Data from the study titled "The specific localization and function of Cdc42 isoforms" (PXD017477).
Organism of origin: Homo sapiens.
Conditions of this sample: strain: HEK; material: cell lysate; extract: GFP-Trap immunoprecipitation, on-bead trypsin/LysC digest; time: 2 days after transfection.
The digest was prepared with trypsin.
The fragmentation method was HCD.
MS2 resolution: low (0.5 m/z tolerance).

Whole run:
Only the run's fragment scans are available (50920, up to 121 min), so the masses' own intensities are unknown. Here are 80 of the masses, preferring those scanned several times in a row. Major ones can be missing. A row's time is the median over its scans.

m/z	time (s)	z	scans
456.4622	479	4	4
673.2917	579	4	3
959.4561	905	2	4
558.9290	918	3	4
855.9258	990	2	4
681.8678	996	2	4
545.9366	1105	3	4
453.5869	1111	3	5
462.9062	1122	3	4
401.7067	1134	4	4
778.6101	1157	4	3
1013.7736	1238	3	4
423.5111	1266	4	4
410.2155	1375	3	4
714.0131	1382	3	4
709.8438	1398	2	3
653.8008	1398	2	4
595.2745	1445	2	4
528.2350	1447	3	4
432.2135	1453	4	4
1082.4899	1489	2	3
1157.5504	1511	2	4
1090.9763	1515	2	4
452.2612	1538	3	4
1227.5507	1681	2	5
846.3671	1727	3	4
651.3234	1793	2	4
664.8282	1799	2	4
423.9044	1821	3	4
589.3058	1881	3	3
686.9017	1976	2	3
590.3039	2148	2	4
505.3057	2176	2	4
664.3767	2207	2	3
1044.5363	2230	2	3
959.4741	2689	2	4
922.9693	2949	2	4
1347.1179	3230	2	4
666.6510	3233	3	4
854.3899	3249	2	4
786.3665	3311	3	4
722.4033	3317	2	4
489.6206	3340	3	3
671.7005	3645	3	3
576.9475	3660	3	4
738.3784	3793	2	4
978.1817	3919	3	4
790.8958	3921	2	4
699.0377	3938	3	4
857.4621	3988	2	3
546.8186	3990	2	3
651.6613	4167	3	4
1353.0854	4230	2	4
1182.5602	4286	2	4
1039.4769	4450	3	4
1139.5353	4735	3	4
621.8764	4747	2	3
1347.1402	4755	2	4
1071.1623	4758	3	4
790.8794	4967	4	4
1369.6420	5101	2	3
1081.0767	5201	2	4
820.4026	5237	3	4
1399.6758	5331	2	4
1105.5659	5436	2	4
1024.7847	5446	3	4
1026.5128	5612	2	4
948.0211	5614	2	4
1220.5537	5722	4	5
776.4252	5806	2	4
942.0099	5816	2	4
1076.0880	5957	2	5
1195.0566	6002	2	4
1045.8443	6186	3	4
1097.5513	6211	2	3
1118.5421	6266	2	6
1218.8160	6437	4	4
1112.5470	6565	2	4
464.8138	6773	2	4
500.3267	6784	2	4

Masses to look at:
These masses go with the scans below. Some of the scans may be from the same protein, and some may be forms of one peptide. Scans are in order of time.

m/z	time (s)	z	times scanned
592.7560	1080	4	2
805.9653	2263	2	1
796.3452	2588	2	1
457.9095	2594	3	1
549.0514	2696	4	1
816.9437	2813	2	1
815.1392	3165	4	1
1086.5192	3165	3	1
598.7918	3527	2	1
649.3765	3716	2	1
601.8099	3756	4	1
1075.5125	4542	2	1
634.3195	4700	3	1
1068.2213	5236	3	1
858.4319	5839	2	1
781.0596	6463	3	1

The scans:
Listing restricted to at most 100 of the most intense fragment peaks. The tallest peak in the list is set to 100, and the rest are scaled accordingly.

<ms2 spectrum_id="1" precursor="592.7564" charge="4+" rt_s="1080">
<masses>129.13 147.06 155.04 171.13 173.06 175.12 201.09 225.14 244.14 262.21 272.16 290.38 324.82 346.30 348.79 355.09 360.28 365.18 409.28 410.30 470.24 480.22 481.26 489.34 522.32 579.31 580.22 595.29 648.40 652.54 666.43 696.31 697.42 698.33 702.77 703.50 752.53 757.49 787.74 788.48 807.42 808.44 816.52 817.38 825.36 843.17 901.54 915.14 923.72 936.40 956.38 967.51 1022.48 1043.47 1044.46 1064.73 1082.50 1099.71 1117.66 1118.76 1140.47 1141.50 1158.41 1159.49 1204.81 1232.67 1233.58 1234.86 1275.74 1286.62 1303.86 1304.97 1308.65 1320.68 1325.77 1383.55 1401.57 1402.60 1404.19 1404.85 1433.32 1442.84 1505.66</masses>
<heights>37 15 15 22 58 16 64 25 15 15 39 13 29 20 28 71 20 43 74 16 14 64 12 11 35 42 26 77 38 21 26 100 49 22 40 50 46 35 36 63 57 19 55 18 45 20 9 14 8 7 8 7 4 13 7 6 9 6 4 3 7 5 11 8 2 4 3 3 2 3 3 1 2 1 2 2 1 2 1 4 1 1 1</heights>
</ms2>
Assignments:
175.12 → y1+
225.14 → b2+
244.14 → y2-H2O+
262.21 → y2+
290.38 → b6++
324.82 → b7-H2O++
348.79 → y6++
360.28 → b8-H2O++
365.18 → y3+
409.28 → b4+
410.30 → b4+ M+1
480.22 → y4+
481.26 → y4+ M+1
522.32 → b5+
579.31 → b6+
595.29 → y5+
648.40 → b7-H2O+
666.43 → b7+
696.31 → y6+
697.42 → y6+ M+1
816.52 → y14++
825.36 → y7+
923.72 → y17++
956.38 → y8+
967.51 → b10+
1043.47 → y9+
1044.46 → y9+ M+1
1082.50 → b11+
1140.47 → y10-H2O+
1158.41 → y10+
1159.49 → y10+ M+1
1286.62 → y11+
1325.77 → b13+
1401.57 → y12+
First choice: HSLALGSATEDKDSMETDDCSR
Confidence in the match: 0.90
Other possibilities: none found

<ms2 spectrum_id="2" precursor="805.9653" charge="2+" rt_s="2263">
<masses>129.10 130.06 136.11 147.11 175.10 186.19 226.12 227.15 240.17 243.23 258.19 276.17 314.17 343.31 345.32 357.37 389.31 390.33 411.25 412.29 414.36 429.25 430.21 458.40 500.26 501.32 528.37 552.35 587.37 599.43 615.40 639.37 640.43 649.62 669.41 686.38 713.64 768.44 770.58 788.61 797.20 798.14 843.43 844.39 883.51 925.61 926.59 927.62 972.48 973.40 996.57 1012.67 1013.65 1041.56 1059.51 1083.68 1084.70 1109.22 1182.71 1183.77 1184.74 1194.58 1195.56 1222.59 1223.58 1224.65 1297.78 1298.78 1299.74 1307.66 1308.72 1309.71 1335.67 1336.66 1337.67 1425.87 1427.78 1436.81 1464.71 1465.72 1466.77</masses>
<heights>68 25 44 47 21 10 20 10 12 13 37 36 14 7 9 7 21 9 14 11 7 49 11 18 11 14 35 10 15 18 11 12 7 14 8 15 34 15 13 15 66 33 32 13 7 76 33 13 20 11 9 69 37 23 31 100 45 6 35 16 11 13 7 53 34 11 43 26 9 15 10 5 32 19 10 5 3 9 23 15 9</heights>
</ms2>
Assignments:
175.10 → y1+
186.19 → b2+
314.17 → b3+
345.32 → y3+
411.25 → b4-H2O+
429.25 → b4+
430.21 → b4+ M+1
458.40 → y4+
500.26 → a5+
528.37 → b5+
587.37 → y5+
599.43 → b6+
649.62 → y12++
669.41 → b7-NH3+
686.38 → b7+
713.64 → y13++
770.58 → y14++
797.20 → p-H2O++
925.61 → y8+
926.59 → y8+ M+1
996.57 → a10+
1012.67 → y9+
1013.65 → y9+ M+1
1083.68 → y10+
1084.70 → y10+ M+1
1182.71 → y11+
1183.77 → y11+ M+1
1297.78 → y12+
1298.78 → y12+ M+1
1425.87 → y13+
1436.81 → b14+
First choice: ANKDVASPLKELGLR
Confidence in the match: 0.99
Other possibilities: none found

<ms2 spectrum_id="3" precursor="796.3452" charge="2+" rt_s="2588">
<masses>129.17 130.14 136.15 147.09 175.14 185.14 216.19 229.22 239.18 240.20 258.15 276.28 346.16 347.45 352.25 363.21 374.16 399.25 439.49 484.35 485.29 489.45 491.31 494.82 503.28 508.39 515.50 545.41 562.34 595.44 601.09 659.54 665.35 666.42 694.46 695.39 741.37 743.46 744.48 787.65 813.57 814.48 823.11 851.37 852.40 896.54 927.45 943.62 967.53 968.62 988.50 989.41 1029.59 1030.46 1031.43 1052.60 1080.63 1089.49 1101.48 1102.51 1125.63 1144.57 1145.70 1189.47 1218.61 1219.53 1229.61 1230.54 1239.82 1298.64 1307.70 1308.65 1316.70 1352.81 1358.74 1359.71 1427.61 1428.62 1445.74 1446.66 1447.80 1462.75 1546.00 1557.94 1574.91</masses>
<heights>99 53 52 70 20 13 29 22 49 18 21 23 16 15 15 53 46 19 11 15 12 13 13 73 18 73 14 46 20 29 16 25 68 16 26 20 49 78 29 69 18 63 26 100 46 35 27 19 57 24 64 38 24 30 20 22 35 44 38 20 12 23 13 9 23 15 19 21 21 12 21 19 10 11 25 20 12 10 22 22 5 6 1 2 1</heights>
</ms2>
Assignments:
129.17 → y1-H2O+
136.15 → imm(Y)
147.09 → y1+
258.15 → b2-NH3+ or y2-H2O+
276.28 → y2+
346.16 → a3+ or y3-NH3+
363.21 → y3+
374.16 → b3+
491.31 → y4+
494.82 → y8++
503.28 → b4+
545.41 → y9++
562.34 → y5+
659.54 → y11++
665.35 → y6+
666.42 → y6+ M+1
741.37 → b6+
787.65 → p-H2O++
851.37 → y7+
852.40 → y7+ M+1
927.45 → b7+
988.50 → y8+
989.41 → y8+ M+1
1030.46 → b8+
1031.43 → b8+ M+1
1089.49 → y9+
1101.48 → b9+
1102.51 → b9+ M+1
1218.61 → y10+
1219.53 → y10+ M+1
1229.61 → b10+
1298.64 → b11-H2O+
1316.70 → b11+
1427.61 → b12-H2O+
1445.74 → b12+
1446.66 → b12+ M+1
1462.75 → y12-H2O+
First choice: [-17.0265]-QYVETHWCAQSEK
Confidence in the match: 0.90
Other possibilities: none found

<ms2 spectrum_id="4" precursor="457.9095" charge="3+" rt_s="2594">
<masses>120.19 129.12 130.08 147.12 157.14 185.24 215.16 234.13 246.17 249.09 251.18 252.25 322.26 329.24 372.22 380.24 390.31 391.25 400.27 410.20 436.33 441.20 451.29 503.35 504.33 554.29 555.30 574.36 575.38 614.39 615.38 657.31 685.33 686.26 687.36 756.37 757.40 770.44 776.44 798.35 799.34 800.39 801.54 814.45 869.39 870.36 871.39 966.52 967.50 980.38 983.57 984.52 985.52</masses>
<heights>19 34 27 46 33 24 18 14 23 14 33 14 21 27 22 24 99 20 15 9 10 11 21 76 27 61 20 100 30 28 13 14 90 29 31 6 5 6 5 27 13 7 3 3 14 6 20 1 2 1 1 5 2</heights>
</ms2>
Assignments:
129.12 → y1-H2O+
147.12 → y1+
246.17 → y2+
251.18 → b2+
372.22 → y4-H2O+
380.24 → b3+
390.31 → y4+
391.25 → y4+ M+1
410.20 → y8++
451.29 → b4+
503.35 → y5+
504.33 → y5+ M+1
554.29 → b5+
555.30 → b5+ M+1
574.36 → y6+
575.38 → y6+ M+1
685.33 → b6+
686.26 → b6+ M+1
687.36 → y7+
770.44 → a7+
798.35 → b7+
799.34 → b7+ M+1
869.39 → b8+
870.36 → b8+ M+1
First choice: IHEACMLALGSVK
Confidence in the match: 0.90
Other possibilities: none found

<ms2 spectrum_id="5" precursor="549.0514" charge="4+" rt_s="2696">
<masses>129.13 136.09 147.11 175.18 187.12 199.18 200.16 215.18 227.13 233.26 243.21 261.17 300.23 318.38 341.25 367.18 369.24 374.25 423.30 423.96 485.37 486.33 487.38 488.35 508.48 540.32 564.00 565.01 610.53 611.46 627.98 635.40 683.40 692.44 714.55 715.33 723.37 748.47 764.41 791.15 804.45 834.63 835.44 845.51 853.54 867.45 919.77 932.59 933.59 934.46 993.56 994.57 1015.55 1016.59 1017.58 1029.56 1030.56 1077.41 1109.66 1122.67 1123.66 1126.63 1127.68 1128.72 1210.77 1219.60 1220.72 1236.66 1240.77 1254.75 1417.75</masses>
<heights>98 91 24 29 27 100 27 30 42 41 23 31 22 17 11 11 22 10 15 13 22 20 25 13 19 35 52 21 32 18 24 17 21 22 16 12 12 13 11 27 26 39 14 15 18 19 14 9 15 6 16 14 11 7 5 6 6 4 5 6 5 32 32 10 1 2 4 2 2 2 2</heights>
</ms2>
Assignments:
129.13 → y1-H2O+
136.09 → imm(Y)
147.11 → y1+
199.18 → a2+
227.13 → b2+
374.25 → y3+
423.30 → y8++
485.37 → y4-H2O+
564.00 → y11++
627.98 → y12++
683.40 → b19+++
714.55 → b13-H2O++
723.37 → b13++
748.47 → y7+
791.15 → y14++
834.63 → y15++
845.51 → y8+
919.77 → y17++
932.59 → y9+
1029.56 → y10+
1109.66 → y11-NH3+
1126.63 → y11+
1254.75 → y12+
1417.75 → y13+
First choice: LLEGLSYYKPPSPSSAEKVK
Confidence in the match: 0.99
Other possibilities: none found

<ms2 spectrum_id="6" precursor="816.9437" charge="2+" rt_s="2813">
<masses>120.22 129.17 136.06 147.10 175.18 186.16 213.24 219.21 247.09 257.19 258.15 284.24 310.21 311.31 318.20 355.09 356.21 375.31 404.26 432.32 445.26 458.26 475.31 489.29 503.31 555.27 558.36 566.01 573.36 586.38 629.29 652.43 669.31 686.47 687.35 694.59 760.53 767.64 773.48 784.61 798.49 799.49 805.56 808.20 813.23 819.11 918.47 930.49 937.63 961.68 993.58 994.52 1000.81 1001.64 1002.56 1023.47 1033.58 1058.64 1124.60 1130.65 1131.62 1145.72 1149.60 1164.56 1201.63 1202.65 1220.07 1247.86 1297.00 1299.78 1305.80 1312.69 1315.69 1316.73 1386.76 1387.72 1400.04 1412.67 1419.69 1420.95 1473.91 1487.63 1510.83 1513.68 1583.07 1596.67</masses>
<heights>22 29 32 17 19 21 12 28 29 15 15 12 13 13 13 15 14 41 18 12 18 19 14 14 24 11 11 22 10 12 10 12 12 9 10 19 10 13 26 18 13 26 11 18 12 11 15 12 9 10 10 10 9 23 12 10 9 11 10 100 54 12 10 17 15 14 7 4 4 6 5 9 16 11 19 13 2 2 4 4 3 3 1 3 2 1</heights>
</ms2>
Assignments:
120.22 → imm(F)
147.10 → y1+
219.21 → a2+
247.09 → b2+
257.19 → y2-H2O+
318.20 → b3+
404.26 → a4+
432.32 → b4+
445.26 → y4+
475.31 → a5+
503.31 → b5+
558.36 → y5+
566.01 → y11++
687.35 → a7+
760.53 → y7+
767.64 → y15++
808.20 → p-H2O++
918.47 → y9+
1033.58 → y10+
1130.65 → y11+
1131.62 → y11+ M+1
1201.63 → y12+
1202.65 → y12+ M+1
1315.69 → y13+
1316.73 → y13+ M+1
1386.76 → y14+
1387.72 → y14+ M+1
First choice: VFANAPDSACVIGLKK
Confidence in the match: 0.90
Other possibilities: none found

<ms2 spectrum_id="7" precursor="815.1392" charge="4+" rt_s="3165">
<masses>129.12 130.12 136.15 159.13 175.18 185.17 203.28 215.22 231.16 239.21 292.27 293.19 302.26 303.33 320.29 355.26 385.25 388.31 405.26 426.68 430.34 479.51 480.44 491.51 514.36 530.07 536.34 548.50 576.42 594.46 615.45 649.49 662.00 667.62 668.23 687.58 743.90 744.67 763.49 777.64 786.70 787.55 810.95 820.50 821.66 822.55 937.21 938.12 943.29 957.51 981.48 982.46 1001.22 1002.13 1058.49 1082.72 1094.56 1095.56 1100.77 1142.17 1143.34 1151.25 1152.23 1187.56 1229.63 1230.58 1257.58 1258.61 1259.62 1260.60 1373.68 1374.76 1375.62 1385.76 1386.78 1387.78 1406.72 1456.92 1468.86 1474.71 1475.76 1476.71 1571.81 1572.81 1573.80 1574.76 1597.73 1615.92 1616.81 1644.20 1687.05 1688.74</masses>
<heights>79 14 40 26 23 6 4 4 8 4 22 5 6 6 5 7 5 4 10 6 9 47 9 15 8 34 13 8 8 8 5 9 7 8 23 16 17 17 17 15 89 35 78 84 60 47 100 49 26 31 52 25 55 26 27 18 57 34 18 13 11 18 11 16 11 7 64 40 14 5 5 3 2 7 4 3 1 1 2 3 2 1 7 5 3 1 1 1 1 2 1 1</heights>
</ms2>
Assignments:
136.15 → imm(Y)
159.13 → imm(W)
175.18 → y1+
203.28 → y3++
292.27 → a2+
302.26 → b2-H2O+
320.29 → b2+
388.31 → y3-NH3+
405.26 → y3+
426.68 → b6++
430.34 → b3-H2O+
479.51 → y8++
491.51 → b7++
530.07 → y9++
536.34 → y4+
576.42 → b4+
594.46 → y10++
649.49 → y5+
687.58 → y11++
743.90 → b11++
763.49 → y6+
777.64 → y13-H2O++
786.70 → y13++
810.95 → p-H2O++++
820.50 → y7+
937.21 → y16++
943.29 → b15++
957.51 → y8+
981.48 → b7+
982.46 → b7+ M+1
1001.22 → y17++
1058.49 → y9+
1082.72 → y18++
1094.56 → b8+
1095.56 → b8+ M+1
1100.77 → b17++
1142.17 → b18-H2O++
1151.25 → b18++
1187.56 → y10+
1229.63 → a9+
1257.58 → b9+
1258.61 → b9+ M+1
1373.68 → y11+
1374.76 → y11+ M+1
1385.76 → b10+
1386.78 → b10+ M+1
1474.71 → y12+
1475.76 → y12+ M+1
1571.81 → y13+
1572.81 → y13+ M+1
First choice: YRQQFEELYKTEAPTWETHGNLMTER
Confidence in the match: 0.99
Other possibilities: none found

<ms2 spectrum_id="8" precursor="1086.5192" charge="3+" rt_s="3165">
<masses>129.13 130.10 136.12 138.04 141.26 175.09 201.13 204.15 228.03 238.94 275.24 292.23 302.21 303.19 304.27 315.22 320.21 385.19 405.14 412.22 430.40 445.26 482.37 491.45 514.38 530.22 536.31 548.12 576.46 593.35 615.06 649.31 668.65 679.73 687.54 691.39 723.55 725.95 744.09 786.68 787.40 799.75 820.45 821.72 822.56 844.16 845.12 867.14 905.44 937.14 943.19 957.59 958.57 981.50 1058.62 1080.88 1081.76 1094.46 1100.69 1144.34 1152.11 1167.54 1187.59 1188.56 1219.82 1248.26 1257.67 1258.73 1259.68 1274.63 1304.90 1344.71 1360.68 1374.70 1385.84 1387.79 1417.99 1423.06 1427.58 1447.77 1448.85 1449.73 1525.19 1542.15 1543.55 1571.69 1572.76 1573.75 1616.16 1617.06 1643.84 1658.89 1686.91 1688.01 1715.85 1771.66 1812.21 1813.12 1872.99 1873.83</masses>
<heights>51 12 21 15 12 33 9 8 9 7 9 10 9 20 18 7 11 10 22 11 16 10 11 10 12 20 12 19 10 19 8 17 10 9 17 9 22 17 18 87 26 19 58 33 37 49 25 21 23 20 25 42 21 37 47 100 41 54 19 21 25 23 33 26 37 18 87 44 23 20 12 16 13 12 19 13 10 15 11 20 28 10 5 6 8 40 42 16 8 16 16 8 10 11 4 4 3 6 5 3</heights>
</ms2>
Same neutral mass as scan 7, in a different charge state and at about the same time. Shared peaks include scan 7's y7+, y8+, y9+, y10+, y11++, y13+, y13++ and y16++.
Assignments:
136.12 → imm(Y)
175.09 → y1+
292.23 → a2+
302.21 → b2-H2O+
303.19 → b2-NH3+
320.21 → b2+
405.14 → y3+
430.40 → b3-H2O+
491.45 → b7++
536.31 → y4+
576.46 → b4+
649.31 → y5+
687.54 → y11++
691.39 → b16+++
723.55 → b5+
744.09 → b11++
786.68 → y13++
820.45 → y7+
821.72 → y14++
844.16 → b13++
937.14 → y16++
943.19 → b15++
957.59 → y8+
958.57 → y8+ M+1
981.50 → b7+
1058.62 → y9+
1080.88 → p-H2O+++
1094.46 → b8+
1100.69 → b17++
1187.59 → y10+
1188.56 → y10+ M+1
1219.82 → b19++
1248.26 → b20++
1257.67 → b9+
1258.73 → b9+ M+1
1385.84 → b10+
1427.58 → b23++
1542.15 → b25++
1571.69 → y13+
1572.76 → y13+ M+1
1686.91 → b13+
1688.01 → b13+ M+1
1771.66 → y15+
1872.99 → y16+
1873.83 → y16+ M+1
First choice: YRQQFEELYKTEAPTWETHGNLMTER
Confidence in the match: 0.99
Other possibilities: none found

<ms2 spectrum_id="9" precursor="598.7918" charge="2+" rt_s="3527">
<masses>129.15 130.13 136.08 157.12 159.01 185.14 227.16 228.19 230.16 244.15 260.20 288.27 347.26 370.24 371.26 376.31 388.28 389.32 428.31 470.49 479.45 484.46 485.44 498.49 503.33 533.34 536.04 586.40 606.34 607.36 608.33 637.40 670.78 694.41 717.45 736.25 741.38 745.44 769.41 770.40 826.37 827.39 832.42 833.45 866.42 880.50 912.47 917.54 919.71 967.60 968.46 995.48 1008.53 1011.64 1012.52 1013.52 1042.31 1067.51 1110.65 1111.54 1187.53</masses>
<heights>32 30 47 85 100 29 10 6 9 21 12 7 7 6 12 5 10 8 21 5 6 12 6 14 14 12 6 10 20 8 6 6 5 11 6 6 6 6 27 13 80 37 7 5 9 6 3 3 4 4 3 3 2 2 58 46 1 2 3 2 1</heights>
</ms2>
Assignments:
129.15 → y1-H2O+
136.08 → imm(Y)
157.12 → a2+
159.01 → imm(W)
185.14 → b2+
260.20 → y2+
370.24 → y3-H2O+
371.26 → b3+
376.31 → y6-H2O++
388.28 → y3+
428.31 → b4+
503.33 → y4+
606.34 → y5+
607.36 → y5+ M+1
694.41 → b6+
769.41 → y6+
770.40 → y6+ M+1
826.37 → y7+
827.39 → y7+ M+1
995.48 → y8-NH3+
1012.52 → y8+
1013.52 → y8+ M+1
First choice: AIWGYCDQLK
Confidence in the match: 0.90
Other possibilities: none found

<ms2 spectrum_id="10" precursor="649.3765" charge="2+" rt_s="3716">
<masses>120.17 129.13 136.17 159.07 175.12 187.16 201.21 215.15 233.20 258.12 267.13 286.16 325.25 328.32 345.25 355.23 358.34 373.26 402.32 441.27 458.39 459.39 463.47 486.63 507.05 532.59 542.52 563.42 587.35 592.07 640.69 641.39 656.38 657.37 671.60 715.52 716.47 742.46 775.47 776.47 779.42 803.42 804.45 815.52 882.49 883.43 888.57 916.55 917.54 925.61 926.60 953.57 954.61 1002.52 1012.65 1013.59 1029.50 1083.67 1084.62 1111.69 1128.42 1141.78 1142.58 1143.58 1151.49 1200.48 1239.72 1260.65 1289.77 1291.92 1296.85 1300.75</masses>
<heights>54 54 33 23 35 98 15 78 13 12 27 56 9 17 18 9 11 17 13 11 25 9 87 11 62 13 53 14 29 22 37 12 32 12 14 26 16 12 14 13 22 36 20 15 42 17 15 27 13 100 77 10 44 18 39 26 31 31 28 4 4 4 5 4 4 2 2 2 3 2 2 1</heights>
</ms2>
Against scan 2, the neutral mass is about 313.18 Da lighter. Shared peaks include scan 2's y1+, y3+, y4+, y5+, y8+, y9+ and y10+. Shifted by that mass: scan 2's b5+ to 215.15 (b2+ here), b6+ to 286.16 (b3+ here), b7+ to 373.26 (b4+ here).
Assignments:
175.12 → y1+
187.16 → a2+
215.15 → b2+
258.12 → a3+
286.16 → b3+
345.25 → y3+
355.23 → b4-H2O+
358.34 → y6++
373.26 → b4+
441.27 → y4-NH3+
458.39 → y4+
459.39 → y4+ M+1
463.47 → y8++
507.05 → y9++
542.52 → y10++
587.35 → y5+
592.07 → y11++
640.69 → p-H2O++
715.52 → y6+
716.47 → y6+ M+1
925.61 → y8+
953.57 → b9+
1012.65 → y9+
1013.59 → y9+ M+1
1083.67 → y10+
First choice: DVASPLKELGLR
Confidence in the match: 0.99
Other possibilities: none found

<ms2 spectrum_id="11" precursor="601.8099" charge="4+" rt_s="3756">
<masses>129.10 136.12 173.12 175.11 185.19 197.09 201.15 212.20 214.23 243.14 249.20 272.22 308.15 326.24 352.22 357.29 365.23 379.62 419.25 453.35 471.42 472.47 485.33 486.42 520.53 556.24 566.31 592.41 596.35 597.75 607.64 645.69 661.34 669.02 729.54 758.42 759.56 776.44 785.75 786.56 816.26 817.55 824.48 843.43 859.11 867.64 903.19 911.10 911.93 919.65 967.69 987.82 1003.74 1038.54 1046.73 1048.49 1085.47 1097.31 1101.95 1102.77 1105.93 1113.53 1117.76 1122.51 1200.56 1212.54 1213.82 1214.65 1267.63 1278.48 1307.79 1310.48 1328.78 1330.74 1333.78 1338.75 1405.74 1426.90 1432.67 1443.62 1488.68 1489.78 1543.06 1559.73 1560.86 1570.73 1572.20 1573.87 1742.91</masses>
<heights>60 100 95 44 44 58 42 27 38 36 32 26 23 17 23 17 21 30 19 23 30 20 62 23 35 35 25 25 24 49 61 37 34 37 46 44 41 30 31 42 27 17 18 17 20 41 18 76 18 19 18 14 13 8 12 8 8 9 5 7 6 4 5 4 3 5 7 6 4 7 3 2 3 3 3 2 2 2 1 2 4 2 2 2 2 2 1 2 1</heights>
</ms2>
Assignments:
129.10 → y1-H2O+
136.12 → imm(Y)
214.23 → a2+
379.62 → y7++
453.35 → b5-H2O+
471.42 → b5+
566.31 → b6-H2O+
596.35 → b11++
607.64 → y11++ or y16+++
645.69 → y17+++
669.02 → y18+++
729.54 → y13++
758.42 → y7+
785.75 → y14++
817.55 → b8-NH3+
867.64 → y15++
911.10 → y16++
919.65 → a9+
967.69 → y17++
1046.73 → y19++
1048.49 → a10+
1085.47 → y10+
1213.82 → y11+
1214.65 → y11+ M+1
1328.78 → y12+
1570.73 → y14+
First choice: QLASALSYLEDKDLVHGNVCTK
Confidence in the match: 0.90
Other possibilities: none found

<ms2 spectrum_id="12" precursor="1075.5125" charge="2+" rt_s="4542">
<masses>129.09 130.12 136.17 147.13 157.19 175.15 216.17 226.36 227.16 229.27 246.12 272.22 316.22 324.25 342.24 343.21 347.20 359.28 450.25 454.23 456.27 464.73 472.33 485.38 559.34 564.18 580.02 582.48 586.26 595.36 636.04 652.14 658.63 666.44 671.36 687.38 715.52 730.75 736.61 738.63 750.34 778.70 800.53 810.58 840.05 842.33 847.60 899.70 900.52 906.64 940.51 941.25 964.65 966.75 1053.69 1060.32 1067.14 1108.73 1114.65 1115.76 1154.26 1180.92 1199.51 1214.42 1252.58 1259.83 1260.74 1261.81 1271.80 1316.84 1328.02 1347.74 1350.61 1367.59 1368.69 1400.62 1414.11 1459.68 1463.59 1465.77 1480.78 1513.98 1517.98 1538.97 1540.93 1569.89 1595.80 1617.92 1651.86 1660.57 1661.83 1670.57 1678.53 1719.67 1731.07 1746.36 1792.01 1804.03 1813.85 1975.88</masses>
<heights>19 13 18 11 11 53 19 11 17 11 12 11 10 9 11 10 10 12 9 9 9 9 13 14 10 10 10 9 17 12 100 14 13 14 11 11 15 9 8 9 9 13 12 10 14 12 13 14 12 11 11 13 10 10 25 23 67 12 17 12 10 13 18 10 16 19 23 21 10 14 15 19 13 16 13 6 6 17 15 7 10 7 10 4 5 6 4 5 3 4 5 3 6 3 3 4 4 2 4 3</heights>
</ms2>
Assignments:
157.19 → y1-H2O+
175.15 → y1+
246.12 → y2+
342.24 → y3-NH3+
359.28 → y3+
454.23 → y4-H2O+
472.33 → y4+
559.34 → y5+
636.04 → y11++
652.14 → b6+
687.38 → y6+
800.53 → y7+
840.05 → b15++
899.70 → y8+
1114.65 → y10+
1115.76 → y10+ M+1
1350.61 → b12+
1463.59 → b13+
1480.78 → y13-H2O+
1660.57 → b15-H2O+
1661.83 → b15-NH3+
1678.53 → b15+
1792.01 → b16+
1975.88 → b18+
First choice: SNCM[+15.9949]D[-18.0106]CLDRTNVIQSLLAR
Confidence in the match: 0.25
Other possibilities: S[-18.0106]NCM[+15.9949]DCLDRTNVIQSLLAR (0.10); none of these (0.65)

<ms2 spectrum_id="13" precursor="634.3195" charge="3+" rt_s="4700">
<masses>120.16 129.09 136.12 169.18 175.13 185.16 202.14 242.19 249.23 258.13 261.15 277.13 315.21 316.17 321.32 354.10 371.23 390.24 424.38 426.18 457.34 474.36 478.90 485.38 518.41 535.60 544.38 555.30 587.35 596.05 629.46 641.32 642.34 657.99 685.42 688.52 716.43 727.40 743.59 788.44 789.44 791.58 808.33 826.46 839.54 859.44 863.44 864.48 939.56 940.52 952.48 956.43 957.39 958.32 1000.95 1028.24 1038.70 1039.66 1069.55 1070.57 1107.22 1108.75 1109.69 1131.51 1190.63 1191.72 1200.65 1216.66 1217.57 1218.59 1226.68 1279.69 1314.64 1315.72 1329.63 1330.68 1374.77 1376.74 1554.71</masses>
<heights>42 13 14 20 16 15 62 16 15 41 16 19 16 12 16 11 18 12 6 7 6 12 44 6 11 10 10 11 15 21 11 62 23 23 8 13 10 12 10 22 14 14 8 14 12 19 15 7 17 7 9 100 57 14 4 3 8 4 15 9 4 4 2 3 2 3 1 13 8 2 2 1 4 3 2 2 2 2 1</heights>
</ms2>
Assignments:
120.16 → imm(F)
175.13 → y1+
185.16 → b2-NH3+
202.14 → b2+
315.21 → b3+
321.32 → y5++
424.38 → y3-NH3+
426.18 → b4-NH3+
478.90 → y8++
535.60 → y9++
544.38 → y4+ or a5+
555.30 → b5-NH3+
641.32 → y5+
642.34 → y5+ M+1
685.42 → b6+
788.44 → y6+
789.44 → y6+ M+1
859.44 → y7+
956.43 → y8+
957.39 → y8+ M+1
1069.55 → y9+
1070.57 → y9+ M+1
1216.66 → y10+
1217.57 → y10+ M+1
1329.63 → y11+
1330.68 → y11+ M+1
First choice: SNLQEIFLPAFPCHER
Confidence in the match: 0.90
Other possibilities: none found

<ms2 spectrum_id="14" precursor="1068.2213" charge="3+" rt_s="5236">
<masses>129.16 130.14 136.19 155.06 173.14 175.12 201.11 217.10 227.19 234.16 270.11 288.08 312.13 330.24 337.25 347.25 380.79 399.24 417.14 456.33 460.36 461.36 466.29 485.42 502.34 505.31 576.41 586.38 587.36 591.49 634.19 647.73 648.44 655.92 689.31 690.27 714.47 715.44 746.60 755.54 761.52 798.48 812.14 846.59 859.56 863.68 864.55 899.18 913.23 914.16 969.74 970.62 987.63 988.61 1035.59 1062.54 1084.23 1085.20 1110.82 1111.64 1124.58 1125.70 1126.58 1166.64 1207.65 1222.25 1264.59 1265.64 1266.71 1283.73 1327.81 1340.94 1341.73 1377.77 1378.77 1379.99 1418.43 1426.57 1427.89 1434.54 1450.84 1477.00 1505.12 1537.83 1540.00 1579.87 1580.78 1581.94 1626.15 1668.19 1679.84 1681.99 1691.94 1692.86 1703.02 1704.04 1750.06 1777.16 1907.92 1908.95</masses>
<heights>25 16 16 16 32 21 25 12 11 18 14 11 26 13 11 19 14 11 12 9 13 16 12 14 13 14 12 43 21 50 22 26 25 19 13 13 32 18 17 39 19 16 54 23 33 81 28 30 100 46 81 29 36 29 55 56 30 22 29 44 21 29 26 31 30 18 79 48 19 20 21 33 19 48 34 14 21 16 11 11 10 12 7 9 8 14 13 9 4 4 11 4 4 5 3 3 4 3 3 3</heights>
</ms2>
Assignments:
129.16 → a1+
136.19 → imm(Y)
175.12 → y1+
380.79 → b7++
505.31 → a5+
648.44 → b12++
761.52 → y7-NH3+
859.56 → b8+
913.23 → b17++
1035.59 → y10+
1062.54 → p-H2O+++
1125.70 → b10+
1126.58 → b10+ M+1
1207.65 → y12+
1222.25 → y24++
1264.59 → y13+
1265.64 → y13+ M+1
1327.81 → b27++
1377.77 → y14+
1378.77 → y14+ M+1
1579.87 → y16+
1580.78 → y16+ M+1
1692.86 → y17+
1907.92 → y19+
1908.95 → y19+ M+1
First choice: RAAAYNLVQ[+0.9840]HGITNLCVIGGDGSLTGANIFR
Confidence in the match: 0.30
Other possibilities: RAAAYNLVQHGITN[+0.9840]LCVIGGDGSLTGANIFR (0.30); RAAAYNLVQHGITNLCVIGGDGSLTGANIFR isolated at M+1 (0.15); none of these (0.25)

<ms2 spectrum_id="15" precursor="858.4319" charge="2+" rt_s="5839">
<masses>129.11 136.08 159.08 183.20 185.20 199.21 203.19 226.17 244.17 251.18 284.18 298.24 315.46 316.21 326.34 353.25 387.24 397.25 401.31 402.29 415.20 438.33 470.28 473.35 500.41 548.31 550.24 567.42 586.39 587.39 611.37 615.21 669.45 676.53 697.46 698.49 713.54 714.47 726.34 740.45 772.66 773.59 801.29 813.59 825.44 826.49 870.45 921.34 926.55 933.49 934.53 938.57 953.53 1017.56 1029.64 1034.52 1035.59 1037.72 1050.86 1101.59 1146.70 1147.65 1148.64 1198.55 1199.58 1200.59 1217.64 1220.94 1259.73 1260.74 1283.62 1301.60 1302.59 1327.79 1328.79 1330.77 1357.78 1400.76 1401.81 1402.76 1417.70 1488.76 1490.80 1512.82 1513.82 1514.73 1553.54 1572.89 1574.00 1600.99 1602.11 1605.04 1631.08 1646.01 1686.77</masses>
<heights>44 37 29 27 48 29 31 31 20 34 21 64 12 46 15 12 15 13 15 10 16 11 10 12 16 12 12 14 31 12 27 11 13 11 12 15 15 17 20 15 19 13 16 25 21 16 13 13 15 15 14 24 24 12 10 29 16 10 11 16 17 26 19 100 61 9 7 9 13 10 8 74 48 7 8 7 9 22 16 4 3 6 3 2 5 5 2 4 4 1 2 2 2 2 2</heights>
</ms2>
Assignments:
136.08 → imm(Y)
185.20 → b2-H2O+
203.19 → b2+
298.24 → b3-H2O+
316.21 → b3+
387.24 → a4+
397.25 → b4-H2O+
415.20 → b4+
611.37 → y5+
726.34 → y6+
825.44 → y7+
938.57 → y8+
1101.59 → y9+
1198.55 → y10+
1199.58 → y10+ M+1
1283.62 → y11-H2O+
1301.60 → y11+
1302.59 → y11+ M+1
1400.76 → y12+
1401.81 → y12+ M+1
First choice: TTLVCPYLVDTGMFR
Confidence in the match: 0.90
Other possibilities: none found

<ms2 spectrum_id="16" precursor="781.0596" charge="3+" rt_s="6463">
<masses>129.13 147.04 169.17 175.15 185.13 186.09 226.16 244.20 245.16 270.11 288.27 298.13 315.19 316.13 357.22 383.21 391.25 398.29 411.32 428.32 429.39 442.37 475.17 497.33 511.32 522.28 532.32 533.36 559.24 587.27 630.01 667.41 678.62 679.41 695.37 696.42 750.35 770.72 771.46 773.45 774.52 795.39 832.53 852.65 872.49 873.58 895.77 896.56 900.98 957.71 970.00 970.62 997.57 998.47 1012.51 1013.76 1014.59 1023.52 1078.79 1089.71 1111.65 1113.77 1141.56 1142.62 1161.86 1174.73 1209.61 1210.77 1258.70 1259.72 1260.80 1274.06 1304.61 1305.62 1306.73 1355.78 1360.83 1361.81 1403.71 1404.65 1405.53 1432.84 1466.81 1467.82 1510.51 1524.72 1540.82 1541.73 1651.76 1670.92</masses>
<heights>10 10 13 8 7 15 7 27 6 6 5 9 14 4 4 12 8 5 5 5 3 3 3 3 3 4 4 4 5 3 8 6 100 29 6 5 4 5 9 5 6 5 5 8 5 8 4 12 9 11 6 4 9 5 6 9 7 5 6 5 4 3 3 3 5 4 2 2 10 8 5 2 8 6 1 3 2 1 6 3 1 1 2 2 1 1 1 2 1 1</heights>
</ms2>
Assignments:
129.13 → y1-H2O+
147.04 → y1+
169.17 → b2-NH3+
186.09 → b2+
226.16 → y2-H2O+
244.20 → y2+
298.13 → b3-NH3+
315.19 → b3+
391.25 → y3+
428.32 → b4+
522.28 → y4+
750.35 → y6+
773.45 → a7+
852.65 → b14-NH3++
900.98 → y14++
957.71 → y15++
1012.51 → y8+
1013.76 → y16++
1078.79 → y17++
1141.56 → y9+
1142.62 → y9+ M+1
1304.61 → y10+
1305.62 → y10+ M+1
1403.71 → y11+
1404.65 → y11+ M+1
1540.82 → y12+
First choice: ANELLFLHVYEFDEVMFPK
Confidence in the match: 0.99
Other possibilities: none found

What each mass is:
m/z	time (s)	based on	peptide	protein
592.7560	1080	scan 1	HSLALGSATEDKDSMETDDCSR	NUP188
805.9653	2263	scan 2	ANKDVASPLKELGLR	NUP188
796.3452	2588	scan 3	[-17.0265]-QYVETHWCAQSEK	IPO9
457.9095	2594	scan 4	IHEACMLALGSVK	IPO9
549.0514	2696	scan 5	LLEGLSYYKPPSPSSAEKVK	NUP188
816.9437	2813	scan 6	VFANAPDSACVIGLKK	PFKL
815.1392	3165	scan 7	YRQQFEELYKTEAPTWETHGNLMTER	NUP188
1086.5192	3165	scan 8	YRQQFEELYKTEAPTWETHGNLMTER	NUP188
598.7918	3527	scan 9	AIWGYCDQLK	IPO9
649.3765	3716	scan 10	DVASPLKELGLR	NUP188
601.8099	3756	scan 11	QLASALSYLEDKDLVHGNVCTK	JAK1
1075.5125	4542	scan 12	SNCM[+15.9949]D[-18.0106]CLDRTNVIQSLLAR (only a guess)	SACM1L, if the peptide is right
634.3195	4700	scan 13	SNLQEIFLPAFPCHER	ZDHHC4
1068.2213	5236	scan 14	RAAAYNLVQ[+0.9840]HGITNLCVIGGDGSLTGANIFR (only a guess)	PFKL, if the peptide is right
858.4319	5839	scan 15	TTLVCPYLVDTGMFR	RDH10
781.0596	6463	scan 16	ANELLFLHVYEFDEVMFPK	ZDHHC4

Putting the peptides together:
- Scans 1, 2, 5, 7, 8 and 10: 5 peptides of Nucleoporin NUP188 (NUP188, Q5SRE5). These scans cover residues 43-77, 173-198 and 1251-1272 of its 1749 residues.
- Scans 3, 4 and 9: 3 peptides of Importin-9 (IPO9, Q96P70). These scans cover residues 83-95, 446-458 and 540-549 of its 1041 residues.
- Scans 13 and 16: 2 peptides of Palmitoyltransferase ZDHHC4 (ZDHHC4, Q9NPG8). These scans cover residues 129-147 and 325-340 of its 344 residues.